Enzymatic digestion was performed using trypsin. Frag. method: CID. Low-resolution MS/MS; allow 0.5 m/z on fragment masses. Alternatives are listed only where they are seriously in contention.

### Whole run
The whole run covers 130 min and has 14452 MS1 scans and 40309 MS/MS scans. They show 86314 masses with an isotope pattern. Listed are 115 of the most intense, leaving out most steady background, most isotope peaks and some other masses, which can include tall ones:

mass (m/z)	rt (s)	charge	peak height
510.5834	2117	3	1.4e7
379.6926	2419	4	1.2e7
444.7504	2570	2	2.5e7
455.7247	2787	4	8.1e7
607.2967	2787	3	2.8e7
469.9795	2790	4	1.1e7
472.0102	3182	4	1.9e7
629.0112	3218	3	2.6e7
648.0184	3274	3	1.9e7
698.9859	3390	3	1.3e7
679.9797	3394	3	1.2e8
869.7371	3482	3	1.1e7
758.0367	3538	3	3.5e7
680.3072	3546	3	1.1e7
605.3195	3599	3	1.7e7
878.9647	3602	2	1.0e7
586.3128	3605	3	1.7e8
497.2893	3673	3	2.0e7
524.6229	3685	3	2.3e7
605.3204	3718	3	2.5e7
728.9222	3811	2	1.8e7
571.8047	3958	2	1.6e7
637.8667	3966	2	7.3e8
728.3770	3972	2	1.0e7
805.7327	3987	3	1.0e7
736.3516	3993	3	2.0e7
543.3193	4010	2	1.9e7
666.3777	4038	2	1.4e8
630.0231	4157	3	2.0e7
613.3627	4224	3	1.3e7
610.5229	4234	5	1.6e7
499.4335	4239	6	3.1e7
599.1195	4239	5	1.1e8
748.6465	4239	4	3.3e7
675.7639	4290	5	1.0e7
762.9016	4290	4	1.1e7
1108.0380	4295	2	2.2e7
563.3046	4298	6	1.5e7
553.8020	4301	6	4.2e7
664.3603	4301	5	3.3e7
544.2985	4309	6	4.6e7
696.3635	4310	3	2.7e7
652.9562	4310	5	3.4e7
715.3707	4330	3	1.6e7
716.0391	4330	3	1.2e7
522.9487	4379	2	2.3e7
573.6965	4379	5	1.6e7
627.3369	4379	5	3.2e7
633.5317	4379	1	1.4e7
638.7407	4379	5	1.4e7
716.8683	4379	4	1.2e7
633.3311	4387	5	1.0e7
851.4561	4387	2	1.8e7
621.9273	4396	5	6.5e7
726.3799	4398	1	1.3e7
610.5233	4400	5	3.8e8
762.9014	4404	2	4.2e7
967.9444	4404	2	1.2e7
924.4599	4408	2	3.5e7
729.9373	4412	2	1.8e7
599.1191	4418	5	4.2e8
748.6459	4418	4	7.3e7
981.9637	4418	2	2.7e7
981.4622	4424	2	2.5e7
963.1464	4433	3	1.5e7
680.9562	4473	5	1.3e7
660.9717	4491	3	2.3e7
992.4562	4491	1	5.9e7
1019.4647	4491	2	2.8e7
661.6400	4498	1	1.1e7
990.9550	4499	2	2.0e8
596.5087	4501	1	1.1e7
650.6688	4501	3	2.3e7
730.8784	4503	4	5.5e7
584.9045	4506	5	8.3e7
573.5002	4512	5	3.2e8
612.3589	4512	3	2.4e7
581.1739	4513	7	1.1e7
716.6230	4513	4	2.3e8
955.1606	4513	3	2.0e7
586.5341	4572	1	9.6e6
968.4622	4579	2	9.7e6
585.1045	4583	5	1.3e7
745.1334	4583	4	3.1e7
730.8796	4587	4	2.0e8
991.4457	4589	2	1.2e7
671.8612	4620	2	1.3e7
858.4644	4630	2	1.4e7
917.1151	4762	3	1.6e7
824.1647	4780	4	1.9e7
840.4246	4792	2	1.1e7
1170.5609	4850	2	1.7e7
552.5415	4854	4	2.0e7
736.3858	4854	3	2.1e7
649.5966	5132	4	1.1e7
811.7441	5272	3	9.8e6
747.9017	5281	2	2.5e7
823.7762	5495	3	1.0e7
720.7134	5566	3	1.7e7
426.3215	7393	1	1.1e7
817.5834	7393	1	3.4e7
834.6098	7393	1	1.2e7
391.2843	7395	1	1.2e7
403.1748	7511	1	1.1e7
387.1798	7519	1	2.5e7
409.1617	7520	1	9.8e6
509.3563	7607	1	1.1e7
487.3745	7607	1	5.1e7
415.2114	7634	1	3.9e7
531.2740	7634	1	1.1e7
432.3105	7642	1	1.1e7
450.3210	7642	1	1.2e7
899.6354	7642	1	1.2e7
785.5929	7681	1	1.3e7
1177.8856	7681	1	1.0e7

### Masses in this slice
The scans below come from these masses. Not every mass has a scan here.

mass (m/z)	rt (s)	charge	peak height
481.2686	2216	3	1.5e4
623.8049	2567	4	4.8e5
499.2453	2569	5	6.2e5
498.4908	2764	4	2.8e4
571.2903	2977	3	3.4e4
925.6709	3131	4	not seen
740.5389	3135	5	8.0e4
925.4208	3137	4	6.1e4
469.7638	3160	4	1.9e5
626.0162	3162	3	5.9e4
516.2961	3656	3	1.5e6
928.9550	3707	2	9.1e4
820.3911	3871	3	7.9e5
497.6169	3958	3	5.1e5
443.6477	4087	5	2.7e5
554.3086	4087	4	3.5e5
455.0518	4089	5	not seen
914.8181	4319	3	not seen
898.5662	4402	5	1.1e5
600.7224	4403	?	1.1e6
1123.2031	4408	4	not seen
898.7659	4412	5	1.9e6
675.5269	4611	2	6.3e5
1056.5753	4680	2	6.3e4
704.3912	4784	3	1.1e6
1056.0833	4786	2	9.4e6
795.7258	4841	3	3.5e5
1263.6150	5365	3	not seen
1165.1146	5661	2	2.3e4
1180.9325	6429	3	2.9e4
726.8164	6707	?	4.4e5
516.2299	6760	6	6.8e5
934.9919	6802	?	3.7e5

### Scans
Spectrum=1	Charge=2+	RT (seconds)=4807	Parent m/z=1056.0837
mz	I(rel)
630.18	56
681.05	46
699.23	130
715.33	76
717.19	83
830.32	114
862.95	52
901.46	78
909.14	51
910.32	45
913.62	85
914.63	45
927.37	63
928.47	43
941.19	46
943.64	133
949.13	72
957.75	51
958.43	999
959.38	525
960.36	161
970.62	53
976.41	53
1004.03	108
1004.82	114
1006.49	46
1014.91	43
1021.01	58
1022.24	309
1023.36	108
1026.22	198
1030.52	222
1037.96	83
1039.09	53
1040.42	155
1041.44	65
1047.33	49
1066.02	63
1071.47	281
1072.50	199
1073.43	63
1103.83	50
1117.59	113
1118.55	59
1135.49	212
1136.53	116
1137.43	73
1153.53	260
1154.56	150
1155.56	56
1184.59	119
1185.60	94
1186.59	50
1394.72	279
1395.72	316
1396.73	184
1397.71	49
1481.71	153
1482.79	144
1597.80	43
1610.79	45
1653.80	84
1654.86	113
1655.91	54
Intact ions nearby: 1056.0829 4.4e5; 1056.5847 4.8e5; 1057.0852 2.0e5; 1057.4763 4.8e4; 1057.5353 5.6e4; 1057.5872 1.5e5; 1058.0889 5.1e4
Peaks accounted for: 715.33 -> y6, 830.32 -> y7 +D, 901.46 -> y8 +A, 958.43 -> y9 +G, 1071.47 -> y10 +I, 1184.59 -> y11 +L, 1394.72 -> y13 +PL, 1481.71 -> y14 +S, 1653.80 -> y16 +GD, 862.95 -> y17^2 +A, 913.62 -> y18^2 +T, 949.13 -> y19^2 +A, 630.18 -> b7, 717.19 -> b8 +S, 927.37 -> b10 +PL, 1040.42 -> b11 +L, 1153.53 -> b12 +I, 699.23 -> b8-18, 1135.49 -> b12-18, 928.47 -> b10 13C, 959.38 -> y9 13C, 1041.44 -> b11 13C, 1072.50 -> y10 13C, 1136.53 -> b12-18 13C, 1154.56 -> b12 13C, 1185.60 -> y11 13C, 1482.79 -> y14 13C
Peptide matches:
  LTATAGDSPLLIGADNVLELK	99%

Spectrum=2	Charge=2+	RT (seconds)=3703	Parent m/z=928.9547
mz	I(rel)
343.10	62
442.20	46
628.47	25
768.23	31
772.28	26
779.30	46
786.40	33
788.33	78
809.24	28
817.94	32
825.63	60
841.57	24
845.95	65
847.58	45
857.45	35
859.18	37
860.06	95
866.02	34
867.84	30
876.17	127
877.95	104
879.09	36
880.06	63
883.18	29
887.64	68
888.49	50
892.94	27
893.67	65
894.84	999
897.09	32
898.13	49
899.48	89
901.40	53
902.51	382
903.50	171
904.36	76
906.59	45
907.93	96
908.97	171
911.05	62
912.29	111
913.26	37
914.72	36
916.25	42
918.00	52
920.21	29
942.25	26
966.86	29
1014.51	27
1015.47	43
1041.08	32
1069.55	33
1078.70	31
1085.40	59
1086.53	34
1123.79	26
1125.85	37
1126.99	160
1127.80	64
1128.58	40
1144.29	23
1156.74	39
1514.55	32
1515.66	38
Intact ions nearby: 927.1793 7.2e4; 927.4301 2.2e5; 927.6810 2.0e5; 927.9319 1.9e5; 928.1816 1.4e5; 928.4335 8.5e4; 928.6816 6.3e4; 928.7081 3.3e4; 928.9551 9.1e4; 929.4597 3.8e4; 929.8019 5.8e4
Peaks accounted for: 343.10 -> y3 +PAR, 442.20 -> y4 +V, 628.47 -> y6 +SV, 788.33 -> y7 +C[Carbamidomethyl], 901.40 -> y8 +L, 1014.51 -> y9 +L, 1085.40 -> y10 +A, 779.30 -> y15^2, 772.28 -> b8, 1069.55 -> b11 +ALL, 1514.55 -> b15, 1086.53 -> y10 13C, 1515.66 -> b15 13C
Peptide matches:
  SPDGPSC[Carbamidomethyl]AALLC[Carbamidomethyl]SVVPAR	85%
  something unlisted	15%

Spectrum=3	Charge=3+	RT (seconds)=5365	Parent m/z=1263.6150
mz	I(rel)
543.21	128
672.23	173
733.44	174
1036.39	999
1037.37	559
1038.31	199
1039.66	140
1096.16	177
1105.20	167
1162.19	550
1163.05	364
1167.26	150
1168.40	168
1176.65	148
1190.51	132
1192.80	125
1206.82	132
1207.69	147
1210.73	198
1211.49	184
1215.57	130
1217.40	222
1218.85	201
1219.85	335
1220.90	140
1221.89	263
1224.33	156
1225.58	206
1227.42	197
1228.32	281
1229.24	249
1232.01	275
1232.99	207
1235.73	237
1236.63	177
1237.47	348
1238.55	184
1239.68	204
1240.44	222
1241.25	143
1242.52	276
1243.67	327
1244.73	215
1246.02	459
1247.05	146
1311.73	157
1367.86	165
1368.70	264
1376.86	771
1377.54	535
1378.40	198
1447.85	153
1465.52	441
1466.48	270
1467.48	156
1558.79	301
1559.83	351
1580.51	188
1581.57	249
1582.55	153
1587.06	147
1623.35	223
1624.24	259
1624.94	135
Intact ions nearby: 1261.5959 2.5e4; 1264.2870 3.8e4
Peaks accounted for: 543.21 -> y5, 672.23 -> y6 +E, 1036.39 -> y10, 1368.70 -> y13 +SNM, 1465.52 -> y14 +P, 733.44 -> y14^2, 1580.51 -> y15 +D, 1243.67 -> y23^2, 1192.80 -> y32^3, 1225.58 -> y33^3 +V, 1162.19 -> b20^2, 1210.73 -> b21^2 +P, 1376.86 -> b24^2 +SNM, 1558.79 -> b28^2, 1623.35 -> b29^2 +E, 1037.37 -> y10 13C, 1466.48 -> y14 13C
Peptide matches:
  LVLNKNPVNYFAEVEQMAFDPSNMPPGIEPSPDK selected as M+1	85%
  something unlisted	15%

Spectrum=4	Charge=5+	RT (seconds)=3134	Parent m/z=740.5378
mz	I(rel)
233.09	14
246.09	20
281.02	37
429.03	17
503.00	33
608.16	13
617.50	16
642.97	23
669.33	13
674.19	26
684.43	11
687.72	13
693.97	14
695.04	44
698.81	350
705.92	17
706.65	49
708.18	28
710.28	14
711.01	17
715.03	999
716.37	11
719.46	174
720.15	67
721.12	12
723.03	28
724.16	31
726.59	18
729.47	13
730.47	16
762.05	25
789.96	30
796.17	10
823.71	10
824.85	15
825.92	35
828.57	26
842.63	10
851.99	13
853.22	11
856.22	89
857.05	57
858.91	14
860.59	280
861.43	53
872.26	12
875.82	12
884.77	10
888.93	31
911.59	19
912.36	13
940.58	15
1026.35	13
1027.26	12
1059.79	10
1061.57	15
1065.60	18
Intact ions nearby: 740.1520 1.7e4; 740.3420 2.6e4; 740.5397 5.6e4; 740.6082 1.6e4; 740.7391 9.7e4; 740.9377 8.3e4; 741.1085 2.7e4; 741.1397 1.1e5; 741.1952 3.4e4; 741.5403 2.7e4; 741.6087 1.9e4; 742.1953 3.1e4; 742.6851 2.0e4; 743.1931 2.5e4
Peaks accounted for: 246.09 -> y2 +AR, 825.92 -> y23^3, 708.18 -> b20^3
Peptide matches:
  FLEEHPGGEEVLREQAGGDATENFEDVGHSTDAR	90%

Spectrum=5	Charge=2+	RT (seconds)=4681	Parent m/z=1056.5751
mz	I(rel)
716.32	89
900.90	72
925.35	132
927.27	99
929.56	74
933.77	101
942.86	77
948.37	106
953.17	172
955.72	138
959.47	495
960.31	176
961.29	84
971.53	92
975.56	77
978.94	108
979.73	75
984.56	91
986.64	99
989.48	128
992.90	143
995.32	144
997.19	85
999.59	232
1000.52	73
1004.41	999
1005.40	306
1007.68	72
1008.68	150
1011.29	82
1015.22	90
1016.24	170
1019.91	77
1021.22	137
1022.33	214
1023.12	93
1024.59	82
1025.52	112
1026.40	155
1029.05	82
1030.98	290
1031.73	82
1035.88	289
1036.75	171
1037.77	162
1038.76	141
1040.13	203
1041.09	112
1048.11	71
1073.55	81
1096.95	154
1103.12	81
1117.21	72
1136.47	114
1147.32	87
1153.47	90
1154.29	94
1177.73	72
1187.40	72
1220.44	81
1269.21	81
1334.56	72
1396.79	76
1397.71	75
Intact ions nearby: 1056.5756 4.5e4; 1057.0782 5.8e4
Peaks accounted for: 716.32 -> y6, 959.47 -> y9 +GAD, 1153.47 -> b12, 1396.79 -> b15 +GAD, 960.31 -> y9 13C, 1397.71 -> b15 13C
Peptide matches:
  LTATAGDSPLLIGADN[Deamidated]VLELK	30%
  something unlisted	70%

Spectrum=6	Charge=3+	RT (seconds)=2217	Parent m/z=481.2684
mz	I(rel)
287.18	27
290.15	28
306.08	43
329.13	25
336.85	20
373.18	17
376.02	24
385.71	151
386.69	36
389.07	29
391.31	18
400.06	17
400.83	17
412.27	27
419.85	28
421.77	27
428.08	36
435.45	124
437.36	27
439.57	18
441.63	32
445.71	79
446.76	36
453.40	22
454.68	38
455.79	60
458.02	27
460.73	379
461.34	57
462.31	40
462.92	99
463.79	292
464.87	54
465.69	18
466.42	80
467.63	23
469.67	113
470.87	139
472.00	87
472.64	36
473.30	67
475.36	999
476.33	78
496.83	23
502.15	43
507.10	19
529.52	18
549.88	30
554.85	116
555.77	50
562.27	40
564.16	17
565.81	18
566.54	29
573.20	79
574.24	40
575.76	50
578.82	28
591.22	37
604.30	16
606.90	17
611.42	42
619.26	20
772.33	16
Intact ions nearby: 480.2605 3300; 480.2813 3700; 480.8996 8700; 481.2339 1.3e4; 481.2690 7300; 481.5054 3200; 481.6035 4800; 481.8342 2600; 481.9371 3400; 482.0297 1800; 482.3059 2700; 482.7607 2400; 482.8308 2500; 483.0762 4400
Peaks accounted for: 385.71 -> b6^2, 435.45 -> b7^2 +V, 470.87 -> b8^2 +A, 475.36 -> precursor-18^3
Peptide matches:
  RHFTDLVAIQNK	99%

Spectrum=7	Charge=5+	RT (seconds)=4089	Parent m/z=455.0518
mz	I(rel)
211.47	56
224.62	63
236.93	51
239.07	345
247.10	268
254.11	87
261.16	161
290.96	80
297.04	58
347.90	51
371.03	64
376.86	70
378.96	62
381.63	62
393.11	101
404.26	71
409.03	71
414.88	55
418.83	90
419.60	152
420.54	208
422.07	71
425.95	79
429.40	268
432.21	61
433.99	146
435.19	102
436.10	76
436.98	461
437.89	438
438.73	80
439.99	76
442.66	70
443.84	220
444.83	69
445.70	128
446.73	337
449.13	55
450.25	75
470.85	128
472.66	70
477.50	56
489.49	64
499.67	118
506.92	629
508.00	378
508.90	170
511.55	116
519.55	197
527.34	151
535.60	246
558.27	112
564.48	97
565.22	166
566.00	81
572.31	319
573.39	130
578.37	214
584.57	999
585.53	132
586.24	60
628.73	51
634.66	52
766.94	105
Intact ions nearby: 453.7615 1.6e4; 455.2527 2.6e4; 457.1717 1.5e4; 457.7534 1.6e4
Peaks accounted for: 429.40 -> y3 +K[Carbamidomethyl]PK, 506.92 -> y9^2, 572.31 -> y10^2 +M, 766.94 -> y13^2 +FEL, 535.60 -> y14^3 +A, 584.57 -> y15^3 +F, 450.25 -> b4, 261.16 -> b5^2 +A, 443.84 -> b8^2 +FAF, 565.22 -> b10^2 +EL, 432.21 -> b4-18
Peptide matches:
  VHNVAFAFELMLDGGLKK[Carbamidomethyl]PK	45%
  VHNVAFAFELMLDGGLK[Carbamidomethyl]KPK	10%
  VHNVAFAFELMLD[Carbamidomethyl]GGLKKPK	5%
  something unlisted	40%

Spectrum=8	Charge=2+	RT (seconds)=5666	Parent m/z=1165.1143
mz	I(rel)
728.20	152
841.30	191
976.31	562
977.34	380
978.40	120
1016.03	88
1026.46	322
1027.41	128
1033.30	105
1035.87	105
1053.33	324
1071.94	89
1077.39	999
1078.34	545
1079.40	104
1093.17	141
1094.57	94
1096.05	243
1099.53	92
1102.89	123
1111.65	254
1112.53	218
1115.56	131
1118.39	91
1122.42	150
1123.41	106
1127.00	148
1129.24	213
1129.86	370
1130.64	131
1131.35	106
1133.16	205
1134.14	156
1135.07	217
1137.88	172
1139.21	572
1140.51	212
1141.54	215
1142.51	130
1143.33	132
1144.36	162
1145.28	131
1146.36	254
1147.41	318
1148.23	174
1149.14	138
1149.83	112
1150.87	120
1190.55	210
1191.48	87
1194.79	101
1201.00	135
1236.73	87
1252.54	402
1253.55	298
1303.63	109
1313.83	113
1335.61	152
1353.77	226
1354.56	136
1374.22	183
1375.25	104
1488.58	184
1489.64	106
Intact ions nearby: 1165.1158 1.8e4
Peaks accounted for: 976.31 -> y8, 1077.39 -> y9 +T, 1190.55 -> y10 +I, 1303.63 -> y11 +L, 1488.58 -> y13 +NA, 728.20 -> b6, 841.30 -> b7 +I, 1026.46 -> b9 +NA, 1252.54 -> b11 +LI, 1353.77 -> b12 +T, 1122.42 -> b10-17, 1335.61 -> b12-18, 977.34 -> y8 13C, 1027.41 -> b9 13C, 1078.34 -> y9 13C, 1123.41 -> b10-17 13C, 1191.48 -> y10 13C, 1253.55 -> b11 13C, 1489.64 -> y13 13C
Peptide matches:
  [Carbamidomethyl]-VGC[Carbamidomethyl]LQLINALITPAEELDFR	40%
  something unlisted	60%

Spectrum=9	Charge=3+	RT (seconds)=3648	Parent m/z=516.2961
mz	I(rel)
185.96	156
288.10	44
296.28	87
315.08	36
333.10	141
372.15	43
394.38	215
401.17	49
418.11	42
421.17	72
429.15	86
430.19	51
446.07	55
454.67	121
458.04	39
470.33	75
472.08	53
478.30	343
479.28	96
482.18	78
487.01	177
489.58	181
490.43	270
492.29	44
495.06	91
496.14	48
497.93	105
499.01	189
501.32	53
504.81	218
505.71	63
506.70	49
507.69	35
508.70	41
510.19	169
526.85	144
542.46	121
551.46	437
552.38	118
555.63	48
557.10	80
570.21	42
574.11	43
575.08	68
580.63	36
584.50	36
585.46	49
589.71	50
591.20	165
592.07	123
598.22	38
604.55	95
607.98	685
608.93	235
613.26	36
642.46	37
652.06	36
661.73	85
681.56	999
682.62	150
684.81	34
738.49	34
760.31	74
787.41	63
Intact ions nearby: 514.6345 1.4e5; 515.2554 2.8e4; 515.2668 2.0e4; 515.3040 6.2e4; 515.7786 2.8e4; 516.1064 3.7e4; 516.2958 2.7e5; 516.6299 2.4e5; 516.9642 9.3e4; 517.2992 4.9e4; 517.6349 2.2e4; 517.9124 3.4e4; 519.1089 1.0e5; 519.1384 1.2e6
Peaks accounted for: 421.17 -> y3 +FVR, 478.30 -> y4 +G, 591.20 -> y5 +L, 296.28 -> y5^2, 787.41 -> y7 +PV, 394.38 -> y7^2, 487.01 -> y8^2 +K[Carbamidomethyl], 551.46 -> y9^2 +E, 607.98 -> y10^2 +L, 681.56 -> y11^2 +F, 454.67 -> y11^3, 738.49 -> y12^2 +N, 185.96 -> b2 +AN, 333.10 -> b3 +F, 446.07 -> b4 +L, 575.08 -> b5 +E, 760.31 -> b6 +K[Carbamidomethyl], 315.08 -> b3-18, 557.10 -> b5-18, 429.15 -> b7^2 or b4-17, 479.28 -> y4 13C
Peptide matches:
  ANFLEK[Carbamidomethyl]PVLGFVR	80%
  ANFLE[Carbamidomethyl]KPVLGFVR	5%

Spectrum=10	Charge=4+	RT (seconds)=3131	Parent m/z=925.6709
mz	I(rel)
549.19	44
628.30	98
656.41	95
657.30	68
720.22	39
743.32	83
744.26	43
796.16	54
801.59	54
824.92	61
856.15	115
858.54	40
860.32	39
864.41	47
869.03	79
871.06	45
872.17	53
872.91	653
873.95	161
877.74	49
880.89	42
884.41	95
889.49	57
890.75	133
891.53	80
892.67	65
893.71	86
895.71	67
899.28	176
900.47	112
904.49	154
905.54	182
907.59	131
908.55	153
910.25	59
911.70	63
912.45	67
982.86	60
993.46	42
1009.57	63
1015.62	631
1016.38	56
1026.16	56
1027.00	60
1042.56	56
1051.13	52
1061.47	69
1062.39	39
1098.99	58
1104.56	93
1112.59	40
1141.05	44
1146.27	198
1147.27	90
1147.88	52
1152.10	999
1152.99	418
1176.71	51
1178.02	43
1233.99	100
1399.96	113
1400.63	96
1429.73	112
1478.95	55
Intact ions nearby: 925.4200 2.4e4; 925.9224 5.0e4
Peaks accounted for: 743.32 -> y7, 1015.62 -> y29^3, 656.41 -> b5, 1026.16 -> b19^2, 1176.71 -> b22^2 +ATE, 1233.99 -> b23^2 +N, 1478.95 -> b27^2, 1152.10 -> b32^3, 628.30 -> a5, 744.26 -> y7 13C
Peptide matches:
  FLEEHPGGEEVLREQAGGDATENFEDVGHSTDAR selected as M+1	45%
  something unlisted	55%

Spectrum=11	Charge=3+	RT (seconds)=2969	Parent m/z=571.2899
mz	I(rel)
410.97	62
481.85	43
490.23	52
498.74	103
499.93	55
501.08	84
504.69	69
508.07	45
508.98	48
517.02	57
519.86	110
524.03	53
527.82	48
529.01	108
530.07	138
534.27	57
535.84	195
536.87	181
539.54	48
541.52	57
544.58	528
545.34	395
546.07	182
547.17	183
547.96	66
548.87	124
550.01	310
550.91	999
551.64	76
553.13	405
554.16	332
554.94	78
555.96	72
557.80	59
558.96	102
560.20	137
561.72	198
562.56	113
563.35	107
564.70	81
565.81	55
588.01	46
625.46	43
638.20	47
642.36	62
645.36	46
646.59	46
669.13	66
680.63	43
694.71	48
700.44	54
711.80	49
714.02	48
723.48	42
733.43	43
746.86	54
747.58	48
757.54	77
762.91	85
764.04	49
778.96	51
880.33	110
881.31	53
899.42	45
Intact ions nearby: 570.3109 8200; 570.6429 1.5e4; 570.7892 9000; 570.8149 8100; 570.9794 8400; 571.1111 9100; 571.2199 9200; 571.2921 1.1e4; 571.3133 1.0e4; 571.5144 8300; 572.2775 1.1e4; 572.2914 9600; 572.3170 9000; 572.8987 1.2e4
Peaks accounted for: 490.23 -> y4, 498.74 -> b12^2
Peptide matches:
  SGPASGPSVPTGRAMPSR	90%

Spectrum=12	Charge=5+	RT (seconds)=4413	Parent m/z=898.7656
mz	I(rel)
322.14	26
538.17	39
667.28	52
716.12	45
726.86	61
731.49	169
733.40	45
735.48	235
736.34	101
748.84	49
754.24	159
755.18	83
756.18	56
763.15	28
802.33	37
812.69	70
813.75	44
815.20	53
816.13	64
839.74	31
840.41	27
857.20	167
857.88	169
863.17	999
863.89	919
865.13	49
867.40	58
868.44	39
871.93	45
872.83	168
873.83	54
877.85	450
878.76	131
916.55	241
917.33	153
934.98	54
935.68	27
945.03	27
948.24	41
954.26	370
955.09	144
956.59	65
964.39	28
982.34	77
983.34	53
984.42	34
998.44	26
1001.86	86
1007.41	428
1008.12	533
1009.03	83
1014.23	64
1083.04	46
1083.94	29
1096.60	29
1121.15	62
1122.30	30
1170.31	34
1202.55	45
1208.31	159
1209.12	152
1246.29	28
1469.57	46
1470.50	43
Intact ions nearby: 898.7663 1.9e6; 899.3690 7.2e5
Peaks accounted for: 322.14 -> y2 +FR, 538.17 -> y4 +TD, 667.28 -> y5 +E, 754.24 -> y6 +S, 867.40 -> y7 +I, 982.34 -> y8 +D, 1469.57 -> y12, 735.48 -> y12^2, 863.89 -> b16^2, 1096.60 -> b20^2, 731.49 -> b20^3, 916.55 -> b25^3, 954.26 -> b26^3 +I, 1007.41 -> b27^3 +C[Carbamidomethyl], 1208.31 -> b32^3, 964.39 -> y8-18, 857.20 -> b9-18, 755.18 -> y6 13C, 868.44 -> y7 13C, 983.34 -> y8 13C, 1470.50 -> y12 13C
Peptide matches:
  DSDGDGRGDAC[Carbamidomethyl]KDDFDHDNVPDIDDIC[Carbamidomethyl]PENFDISETDFR selected as M+1	80%
  DSDGDGRGDAC[Carbamidomethyl]KDDFDHDN[Deamidated]VPDIDDIC[Carbamidomethyl]PENFDISETDFR	5%
  something unlisted	15%

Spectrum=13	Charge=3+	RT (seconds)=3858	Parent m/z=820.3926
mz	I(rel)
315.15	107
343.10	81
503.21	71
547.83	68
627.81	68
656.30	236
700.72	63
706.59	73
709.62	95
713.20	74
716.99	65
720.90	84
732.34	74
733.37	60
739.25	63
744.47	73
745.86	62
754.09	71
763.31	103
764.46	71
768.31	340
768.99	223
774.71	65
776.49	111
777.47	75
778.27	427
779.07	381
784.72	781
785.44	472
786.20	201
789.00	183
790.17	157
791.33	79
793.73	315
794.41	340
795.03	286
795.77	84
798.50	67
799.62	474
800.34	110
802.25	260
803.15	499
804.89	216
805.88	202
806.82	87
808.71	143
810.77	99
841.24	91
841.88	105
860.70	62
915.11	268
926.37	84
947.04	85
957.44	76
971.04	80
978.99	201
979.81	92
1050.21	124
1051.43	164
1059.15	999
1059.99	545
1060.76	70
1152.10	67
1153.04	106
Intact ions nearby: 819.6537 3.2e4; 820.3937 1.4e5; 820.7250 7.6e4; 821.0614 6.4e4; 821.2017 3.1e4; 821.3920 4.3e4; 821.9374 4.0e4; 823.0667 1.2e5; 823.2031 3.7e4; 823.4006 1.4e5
Peaks accounted for: 957.44 -> y9, 547.83 -> y10^2 +H, 627.81 -> y11^2 +C[Carbamidomethyl], 656.30 -> y12^2 +G, 720.90 -> y13^2 +E, 784.72 -> y14^2 +Q, 841.88 -> y15^2 +L, 915.11 -> y16^2 +F, 978.99 -> y17^2 +Q, 1059.15 -> y18^2 +C[Carbamidomethyl], 706.59 -> y18^3, 1152.10 -> y19^2 +W, 768.31 -> y19^3, 343.10 -> b2 +[Carbamidomethyl]-VW, 503.21 -> b3 +C[Carbamidomethyl], 778.27 -> b5 +QF, 800.34 -> b12^2, 1050.21 -> y18-18^2, 315.15 -> a2
Peptide matches:
  [Carbamidomethyl]-VWC[Carbamidomethyl]QFLQEGC[Carbamidomethyl]HPLVTSAVDR	85%
  something unlisted	15%

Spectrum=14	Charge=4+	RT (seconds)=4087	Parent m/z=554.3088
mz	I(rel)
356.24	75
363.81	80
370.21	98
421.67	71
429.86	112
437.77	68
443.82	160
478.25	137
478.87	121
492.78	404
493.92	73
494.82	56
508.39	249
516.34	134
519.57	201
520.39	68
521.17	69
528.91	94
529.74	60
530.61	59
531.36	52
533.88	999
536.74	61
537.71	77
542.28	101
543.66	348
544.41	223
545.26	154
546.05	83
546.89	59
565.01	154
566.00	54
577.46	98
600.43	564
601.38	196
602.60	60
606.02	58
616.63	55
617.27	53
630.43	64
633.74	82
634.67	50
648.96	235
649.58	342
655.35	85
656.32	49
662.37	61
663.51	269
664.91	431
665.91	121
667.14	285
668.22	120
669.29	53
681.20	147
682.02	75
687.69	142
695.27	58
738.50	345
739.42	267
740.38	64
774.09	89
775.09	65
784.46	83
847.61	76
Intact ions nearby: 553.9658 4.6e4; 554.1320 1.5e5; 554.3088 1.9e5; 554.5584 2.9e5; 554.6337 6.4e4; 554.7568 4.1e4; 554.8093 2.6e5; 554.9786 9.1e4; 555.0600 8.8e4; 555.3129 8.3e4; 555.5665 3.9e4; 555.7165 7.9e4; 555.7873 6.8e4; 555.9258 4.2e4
Peaks accounted for: 543.66 -> y10^2, 600.43 -> y11^2 +L, 664.91 -> y12^2 +E, 738.50 -> y13^2 +F, 492.78 -> y13^3, 774.09 -> y14^2 +A, 847.61 -> y15^2 +F, 521.17 -> b5, 370.21 -> b7^2 +FA, 508.39 -> b9^2 +FE, 565.01 -> b10^2 +L, 630.43 -> b11^2 +M, 443.82 -> b8^2 or y12^3
Peptide matches:
  VHNVAFAFELMLDGGLKKPK	90%

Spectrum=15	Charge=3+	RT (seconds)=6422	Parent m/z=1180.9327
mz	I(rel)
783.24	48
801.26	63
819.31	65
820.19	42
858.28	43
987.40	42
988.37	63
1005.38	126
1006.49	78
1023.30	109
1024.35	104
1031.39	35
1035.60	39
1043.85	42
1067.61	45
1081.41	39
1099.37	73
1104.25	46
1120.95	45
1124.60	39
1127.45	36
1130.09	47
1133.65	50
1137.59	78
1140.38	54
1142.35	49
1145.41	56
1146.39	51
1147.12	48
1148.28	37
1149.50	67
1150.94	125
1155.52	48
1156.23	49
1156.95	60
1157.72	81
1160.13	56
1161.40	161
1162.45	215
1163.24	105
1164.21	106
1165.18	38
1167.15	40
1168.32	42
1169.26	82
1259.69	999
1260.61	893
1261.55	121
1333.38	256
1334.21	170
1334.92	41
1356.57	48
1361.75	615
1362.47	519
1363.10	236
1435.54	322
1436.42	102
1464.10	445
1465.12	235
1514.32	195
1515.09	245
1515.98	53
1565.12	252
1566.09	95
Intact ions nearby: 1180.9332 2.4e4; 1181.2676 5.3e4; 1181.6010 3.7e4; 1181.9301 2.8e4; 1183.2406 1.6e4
Peaks accounted for: no ion series assigned
Peptide matches: no confident match

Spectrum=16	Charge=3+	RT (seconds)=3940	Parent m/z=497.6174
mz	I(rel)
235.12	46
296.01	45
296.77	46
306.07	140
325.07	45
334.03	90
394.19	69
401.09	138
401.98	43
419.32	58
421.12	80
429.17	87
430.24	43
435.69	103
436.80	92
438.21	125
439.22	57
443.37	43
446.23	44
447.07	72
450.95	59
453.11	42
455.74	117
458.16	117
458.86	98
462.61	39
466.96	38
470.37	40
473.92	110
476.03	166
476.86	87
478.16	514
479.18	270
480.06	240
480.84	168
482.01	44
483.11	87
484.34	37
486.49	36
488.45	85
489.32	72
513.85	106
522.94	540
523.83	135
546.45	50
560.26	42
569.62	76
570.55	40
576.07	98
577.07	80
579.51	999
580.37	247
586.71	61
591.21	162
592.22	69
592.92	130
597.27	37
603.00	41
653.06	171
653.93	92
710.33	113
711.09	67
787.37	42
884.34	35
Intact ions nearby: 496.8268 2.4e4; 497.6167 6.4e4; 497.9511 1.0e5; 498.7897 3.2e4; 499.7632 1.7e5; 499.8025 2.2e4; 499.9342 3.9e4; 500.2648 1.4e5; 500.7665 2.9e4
Peaks accounted for: 421.12 -> y3 +FVR, 478.16 -> y4 +G, 591.21 -> y5 +L, 787.37 -> y7 +PV, 394.19 -> y7^2, 458.16 -> y8^2 +K, 522.94 -> y9^2 +E, 579.51 -> y10^2 +L, 653.06 -> y11^2 +F, 435.69 -> y11^3, 710.33 -> y12^2 +N[Deamidated], 334.03 -> b3 +AN[Deamidated]F, 447.07 -> b4 +L, 576.07 -> b5 +E, 401.09 -> b7^2 +KP, 513.85 -> y9-18^2, 429.17 -> b4-18, 306.07 -> a3 or y8^3, 592.22 -> y5 13C
Peptide matches:
  AN[Deamidated]FLEKPVLGFVR	98%

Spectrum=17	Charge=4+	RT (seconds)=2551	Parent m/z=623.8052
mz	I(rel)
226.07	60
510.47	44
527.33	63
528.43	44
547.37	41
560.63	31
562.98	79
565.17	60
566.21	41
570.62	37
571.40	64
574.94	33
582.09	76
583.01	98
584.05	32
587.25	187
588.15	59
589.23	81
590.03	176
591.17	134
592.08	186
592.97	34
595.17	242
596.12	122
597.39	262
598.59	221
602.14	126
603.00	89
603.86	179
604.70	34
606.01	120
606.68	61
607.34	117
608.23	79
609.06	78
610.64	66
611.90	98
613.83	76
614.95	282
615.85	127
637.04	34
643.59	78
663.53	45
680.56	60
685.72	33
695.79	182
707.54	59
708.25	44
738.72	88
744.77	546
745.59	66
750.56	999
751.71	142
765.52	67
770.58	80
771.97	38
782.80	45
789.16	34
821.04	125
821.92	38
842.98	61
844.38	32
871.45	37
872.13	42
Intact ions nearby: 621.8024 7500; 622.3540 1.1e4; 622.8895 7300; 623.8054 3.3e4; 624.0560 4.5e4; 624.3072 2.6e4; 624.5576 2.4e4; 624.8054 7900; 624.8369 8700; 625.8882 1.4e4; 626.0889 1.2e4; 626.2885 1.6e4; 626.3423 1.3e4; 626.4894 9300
Peaks accounted for: 565.17 -> y4, 770.58 -> y13^2, 821.04 -> y14^2 +T, 750.56 -> y19^3, 614.95 -> b11^2, 226.07 -> b2-18, 606.01 -> b11-18^2
Peptide matches:
  DKPIC[Carbamidomethyl]HTTGAFLRDEADFRDK	99%

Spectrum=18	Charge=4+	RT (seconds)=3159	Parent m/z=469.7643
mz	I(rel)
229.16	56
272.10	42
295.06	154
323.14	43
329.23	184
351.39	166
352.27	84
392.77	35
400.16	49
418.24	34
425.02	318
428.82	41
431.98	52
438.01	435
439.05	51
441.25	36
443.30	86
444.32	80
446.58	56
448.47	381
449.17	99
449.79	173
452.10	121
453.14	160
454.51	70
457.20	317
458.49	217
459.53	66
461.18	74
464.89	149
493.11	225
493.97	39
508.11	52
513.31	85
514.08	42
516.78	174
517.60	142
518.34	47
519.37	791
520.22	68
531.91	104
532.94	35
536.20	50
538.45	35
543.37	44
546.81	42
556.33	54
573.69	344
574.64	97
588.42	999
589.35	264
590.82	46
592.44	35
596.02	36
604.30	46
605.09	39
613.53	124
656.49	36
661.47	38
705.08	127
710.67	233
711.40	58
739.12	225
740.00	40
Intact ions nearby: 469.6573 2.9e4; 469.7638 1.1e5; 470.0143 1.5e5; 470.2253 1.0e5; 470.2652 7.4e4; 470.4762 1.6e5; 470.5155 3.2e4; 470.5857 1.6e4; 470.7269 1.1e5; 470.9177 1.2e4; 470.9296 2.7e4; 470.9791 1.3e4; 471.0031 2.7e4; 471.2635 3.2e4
Peaks accounted for: 272.10 -> y2 +PR, 329.23 -> y3 +G, 400.16 -> y4 +A, 457.20 -> y5 +G, 604.30 -> y6 +F, 351.39 -> y7^2 +P, 613.53 -> y11^2, 531.91 -> b8^2, 588.42 -> b9^2 +L, 425.02 -> b10^3 +P, 710.67 -> b11^2 +F, 739.12 -> b12^2 +G, 493.11 -> b12^3, 516.78 -> b13^3 +A
Peptide matches:
  LQRRPFTYLPFGAGPR	99%

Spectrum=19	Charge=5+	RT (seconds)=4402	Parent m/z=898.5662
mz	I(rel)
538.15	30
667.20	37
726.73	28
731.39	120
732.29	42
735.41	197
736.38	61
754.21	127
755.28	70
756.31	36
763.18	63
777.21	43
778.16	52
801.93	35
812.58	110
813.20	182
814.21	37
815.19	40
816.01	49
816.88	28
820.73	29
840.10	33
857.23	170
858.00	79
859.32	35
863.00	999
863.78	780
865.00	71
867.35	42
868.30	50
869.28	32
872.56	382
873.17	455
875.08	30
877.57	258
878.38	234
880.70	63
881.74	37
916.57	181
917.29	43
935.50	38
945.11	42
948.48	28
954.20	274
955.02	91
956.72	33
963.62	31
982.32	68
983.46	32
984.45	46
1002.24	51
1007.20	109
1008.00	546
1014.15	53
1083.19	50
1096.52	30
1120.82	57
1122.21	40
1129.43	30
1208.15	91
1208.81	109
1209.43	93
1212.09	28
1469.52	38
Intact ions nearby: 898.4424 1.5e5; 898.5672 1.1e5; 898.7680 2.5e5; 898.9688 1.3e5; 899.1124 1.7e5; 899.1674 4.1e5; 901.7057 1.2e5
Peaks accounted for: 538.15 -> y4, 667.20 -> y5 +E, 754.21 -> y6 +S, 867.35 -> y7 +I, 982.32 -> y8 +D, 1129.43 -> y9 +F, 1469.52 -> y12 +PEN, 735.41 -> y12^2, 1096.52 -> b20^2, 731.39 -> b20^3, 916.57 -> b25^3, 1208.15 -> b32^3, 857.23 -> b9-18, 954.20 -> b26^3 or y24-18^3, 755.28 -> y6 13C, 983.46 -> y8 13C
Peptide matches:
  DSDGDGRGDAC[Carbamidomethyl]KDDFDHDNVPDIDDIC[Carbamidomethyl]PENFDISETDFR	90%

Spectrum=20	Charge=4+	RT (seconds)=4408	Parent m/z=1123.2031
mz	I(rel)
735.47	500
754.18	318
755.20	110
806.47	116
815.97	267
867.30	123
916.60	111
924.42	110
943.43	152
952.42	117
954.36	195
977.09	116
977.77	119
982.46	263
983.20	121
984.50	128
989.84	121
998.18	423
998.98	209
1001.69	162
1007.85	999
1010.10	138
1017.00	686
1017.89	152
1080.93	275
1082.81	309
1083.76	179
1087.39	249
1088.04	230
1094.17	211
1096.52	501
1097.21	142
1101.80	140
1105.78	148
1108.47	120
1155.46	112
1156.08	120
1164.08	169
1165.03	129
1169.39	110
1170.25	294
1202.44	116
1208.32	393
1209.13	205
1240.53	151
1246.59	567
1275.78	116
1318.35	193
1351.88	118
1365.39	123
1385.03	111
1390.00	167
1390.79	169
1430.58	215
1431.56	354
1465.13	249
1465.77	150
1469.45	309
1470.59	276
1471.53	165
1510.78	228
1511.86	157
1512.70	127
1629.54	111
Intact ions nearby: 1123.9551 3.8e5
Against scan 19, this peptide measures about 0.99 Da heavier. The peaks in common include that scan's b20^2, y6, y7 and y8.
Peaks accounted for: 754.18 -> y6, 867.30 -> y7 +I, 982.46 -> y8 +D, 815.97 -> y13^2, 806.47 -> b15^2, 989.84 -> b18^2 +DHD, 1096.52 -> b20^2 +NV, 1202.44 -> b22^2 +PD, 1430.58 -> b26^2, 1510.78 -> b27^2 +C[Carbamidomethyl], 1082.81 -> b29^3 +PE, 1246.59 -> b33^3, 755.20 -> y6 13C
Peptide matches:
  DSDGDGRGDAC[Carbamidomethyl]KDDFDHDNVPDIDDIC[Carbamidomethyl]PEN[Deamidated]FDISETDFR	60%
  DSDGDGRGDAC[Carbamidomethyl]KDDFDHDNVPDIDDIC[Carbamidomethyl]PENFDISETDFR selected as M+1	20%
  something unlisted	20%

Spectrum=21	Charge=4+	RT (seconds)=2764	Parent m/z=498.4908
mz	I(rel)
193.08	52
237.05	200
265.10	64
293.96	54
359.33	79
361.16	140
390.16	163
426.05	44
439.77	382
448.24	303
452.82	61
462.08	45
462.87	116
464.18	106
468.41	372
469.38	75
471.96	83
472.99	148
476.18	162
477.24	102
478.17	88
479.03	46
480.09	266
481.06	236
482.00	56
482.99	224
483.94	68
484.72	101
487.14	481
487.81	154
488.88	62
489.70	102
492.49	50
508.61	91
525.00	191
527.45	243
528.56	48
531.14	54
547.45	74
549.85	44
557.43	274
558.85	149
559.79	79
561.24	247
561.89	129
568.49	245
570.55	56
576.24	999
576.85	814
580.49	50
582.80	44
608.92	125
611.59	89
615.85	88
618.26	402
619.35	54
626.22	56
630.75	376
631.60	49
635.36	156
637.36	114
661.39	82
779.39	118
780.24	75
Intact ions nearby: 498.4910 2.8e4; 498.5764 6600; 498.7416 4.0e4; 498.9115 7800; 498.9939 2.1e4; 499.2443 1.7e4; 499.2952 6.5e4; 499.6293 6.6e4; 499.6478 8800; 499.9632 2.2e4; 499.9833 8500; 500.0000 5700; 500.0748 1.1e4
Peaks accounted for: no ion series assigned
Peptide matches: no peptide assigned

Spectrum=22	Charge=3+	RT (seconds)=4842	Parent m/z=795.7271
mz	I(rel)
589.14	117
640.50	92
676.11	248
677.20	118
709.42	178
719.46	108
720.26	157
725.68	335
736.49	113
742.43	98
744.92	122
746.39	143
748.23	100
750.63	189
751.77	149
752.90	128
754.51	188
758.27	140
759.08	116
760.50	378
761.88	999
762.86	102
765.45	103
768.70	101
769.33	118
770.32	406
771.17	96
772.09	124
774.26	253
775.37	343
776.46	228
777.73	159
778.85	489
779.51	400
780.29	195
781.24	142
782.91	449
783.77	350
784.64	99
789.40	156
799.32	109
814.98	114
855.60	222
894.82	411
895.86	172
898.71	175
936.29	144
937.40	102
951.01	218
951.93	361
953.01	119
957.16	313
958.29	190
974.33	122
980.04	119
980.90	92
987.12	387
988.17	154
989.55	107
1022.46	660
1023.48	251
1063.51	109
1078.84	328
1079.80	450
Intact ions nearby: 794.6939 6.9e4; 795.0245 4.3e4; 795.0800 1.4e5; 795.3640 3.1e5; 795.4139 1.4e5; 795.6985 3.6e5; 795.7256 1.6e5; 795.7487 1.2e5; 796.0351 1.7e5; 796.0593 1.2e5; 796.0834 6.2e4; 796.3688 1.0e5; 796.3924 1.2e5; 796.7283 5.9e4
Peaks accounted for: 589.14 -> y5, 789.40 -> y7 +LS, 936.29 -> y8 +F, 709.42 -> b7, 640.50 -> b12^2, 725.68 -> b14^2 +GL, 855.60 -> b16^2 +FL, 937.40 -> y8 13C
Peptide matches:
  [Carbamidomethyl]-IPEALAGPPNDFGLFLSDDDPK	20%
  IPEALAGPPND[Carbamidomethyl]FGLFLSDDDPK	15%
  something unlisted	65%

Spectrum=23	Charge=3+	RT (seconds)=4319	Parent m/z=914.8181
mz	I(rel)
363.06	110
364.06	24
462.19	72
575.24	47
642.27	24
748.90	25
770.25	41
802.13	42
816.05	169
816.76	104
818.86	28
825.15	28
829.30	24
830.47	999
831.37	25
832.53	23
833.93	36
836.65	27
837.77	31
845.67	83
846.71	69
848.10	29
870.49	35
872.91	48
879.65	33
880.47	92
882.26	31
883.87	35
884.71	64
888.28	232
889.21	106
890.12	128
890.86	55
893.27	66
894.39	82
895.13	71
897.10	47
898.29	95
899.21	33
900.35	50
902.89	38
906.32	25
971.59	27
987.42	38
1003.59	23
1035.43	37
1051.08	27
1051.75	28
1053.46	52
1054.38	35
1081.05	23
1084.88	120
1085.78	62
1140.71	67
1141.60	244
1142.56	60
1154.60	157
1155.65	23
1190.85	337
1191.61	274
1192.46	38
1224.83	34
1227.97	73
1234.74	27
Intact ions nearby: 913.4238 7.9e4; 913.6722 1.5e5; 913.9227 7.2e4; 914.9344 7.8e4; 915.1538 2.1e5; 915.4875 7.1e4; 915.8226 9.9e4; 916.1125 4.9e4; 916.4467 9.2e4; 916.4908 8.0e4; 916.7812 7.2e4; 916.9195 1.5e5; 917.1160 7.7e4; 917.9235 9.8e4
Peaks accounted for: 363.06 -> y3 +STR, 462.19 -> y4 +V, 575.24 -> y5 +L, 845.67 -> y15^2, 1051.08 -> y19^2, 642.27 -> b5, 1053.46 -> b9, 825.15 -> b15^2, 1084.88 -> b19^2, 1190.85 -> b21^2 +LV, 816.05 -> b15-18^2, 898.29 -> b16-17^2, 364.06 -> y3 13C, 1054.38 -> b9 13C
Peptide matches:
  [Carbamidomethyl]-RITTIQGPEPGALQEYEQVLVSTR	35%
  something unlisted	65%

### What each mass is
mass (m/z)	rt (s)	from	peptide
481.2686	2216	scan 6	RHFTDLVAIQNK
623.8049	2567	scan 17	DKPIC[Carbamidomethyl]HTTGAFLRDEADFRDK
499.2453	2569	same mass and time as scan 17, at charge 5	DKPIC[Carbamidomethyl]HTTGAFLRDEADFRDK
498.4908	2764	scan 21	not assigned
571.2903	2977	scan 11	SGPASGPSVPTGRAMPSR
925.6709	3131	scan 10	FLEEHPGGEEVLREQAGGDATENFEDVGHSTDAR selected as M+1 (only a guess)
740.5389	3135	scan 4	FLEEHPGGEEVLREQAGGDATENFEDVGHSTDAR
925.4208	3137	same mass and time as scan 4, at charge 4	FLEEHPGGEEVLREQAGGDATENFEDVGHSTDAR
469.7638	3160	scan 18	LQRRPFTYLPFGAGPR
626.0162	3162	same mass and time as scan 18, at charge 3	LQRRPFTYLPFGAGPR
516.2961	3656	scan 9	ANFLEK[Carbamidomethyl]PVLGFVR (site uncertain)
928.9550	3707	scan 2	SPDGPSC[Carbamidomethyl]AALLC[Carbamidomethyl]SVVPAR
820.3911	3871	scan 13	[Carbamidomethyl]-VWC[Carbamidomethyl]QFLQEGC[Carbamidomethyl]HPLVTSAVDR
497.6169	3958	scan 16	AN[Deamidated]FLEKPVLGFVR
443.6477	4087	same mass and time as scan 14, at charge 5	VHNVAFAFELMLDGGLKKPK
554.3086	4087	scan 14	VHNVAFAFELMLDGGLKKPK
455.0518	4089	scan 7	VHNVAFAFELMLDGGLKK[Carbamidomethyl]PK (only a guess)
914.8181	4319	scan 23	[Carbamidomethyl]-RITTIQGPEPGALQEYEQVLVSTR (only a guess)
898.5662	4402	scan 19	DSDGDGRGDAC[Carbamidomethyl]KDDFDHDNVPDIDDIC[Carbamidomethyl]PENFDISETDFR
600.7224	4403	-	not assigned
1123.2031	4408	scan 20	DSDGDGRGDAC[Carbamidomethyl]KDDFDHDNVPDIDDIC[Carbamidomethyl]PEN[Deamidated]FDISETDFR (uncertain)
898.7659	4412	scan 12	DSDGDGRGDAC[Carbamidomethyl]KDDFDHDNVPDIDDIC[Carbamidomethyl]PENFDISETDFR selected as M+1 (modification uncertain)
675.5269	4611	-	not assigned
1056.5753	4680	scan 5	LTATAGDSPLLIGADN[Deamidated]VLELK (only a guess)
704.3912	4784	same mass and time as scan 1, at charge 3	LTATAGDSPLLIGADNVLELK
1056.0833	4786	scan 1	LTATAGDSPLLIGADNVLELK
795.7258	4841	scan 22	[Carbamidomethyl]-IPEALAGPPNDFGLFLSDDDPK (only a guess)
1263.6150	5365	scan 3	LVLNKNPVNYFAEVEQMAFDPSNMPPGIEPSPDK selected as M+1
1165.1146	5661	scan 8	[Carbamidomethyl]-VGC[Carbamidomethyl]LQLINALITPAEELDFR (only a guess)
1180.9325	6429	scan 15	not assigned
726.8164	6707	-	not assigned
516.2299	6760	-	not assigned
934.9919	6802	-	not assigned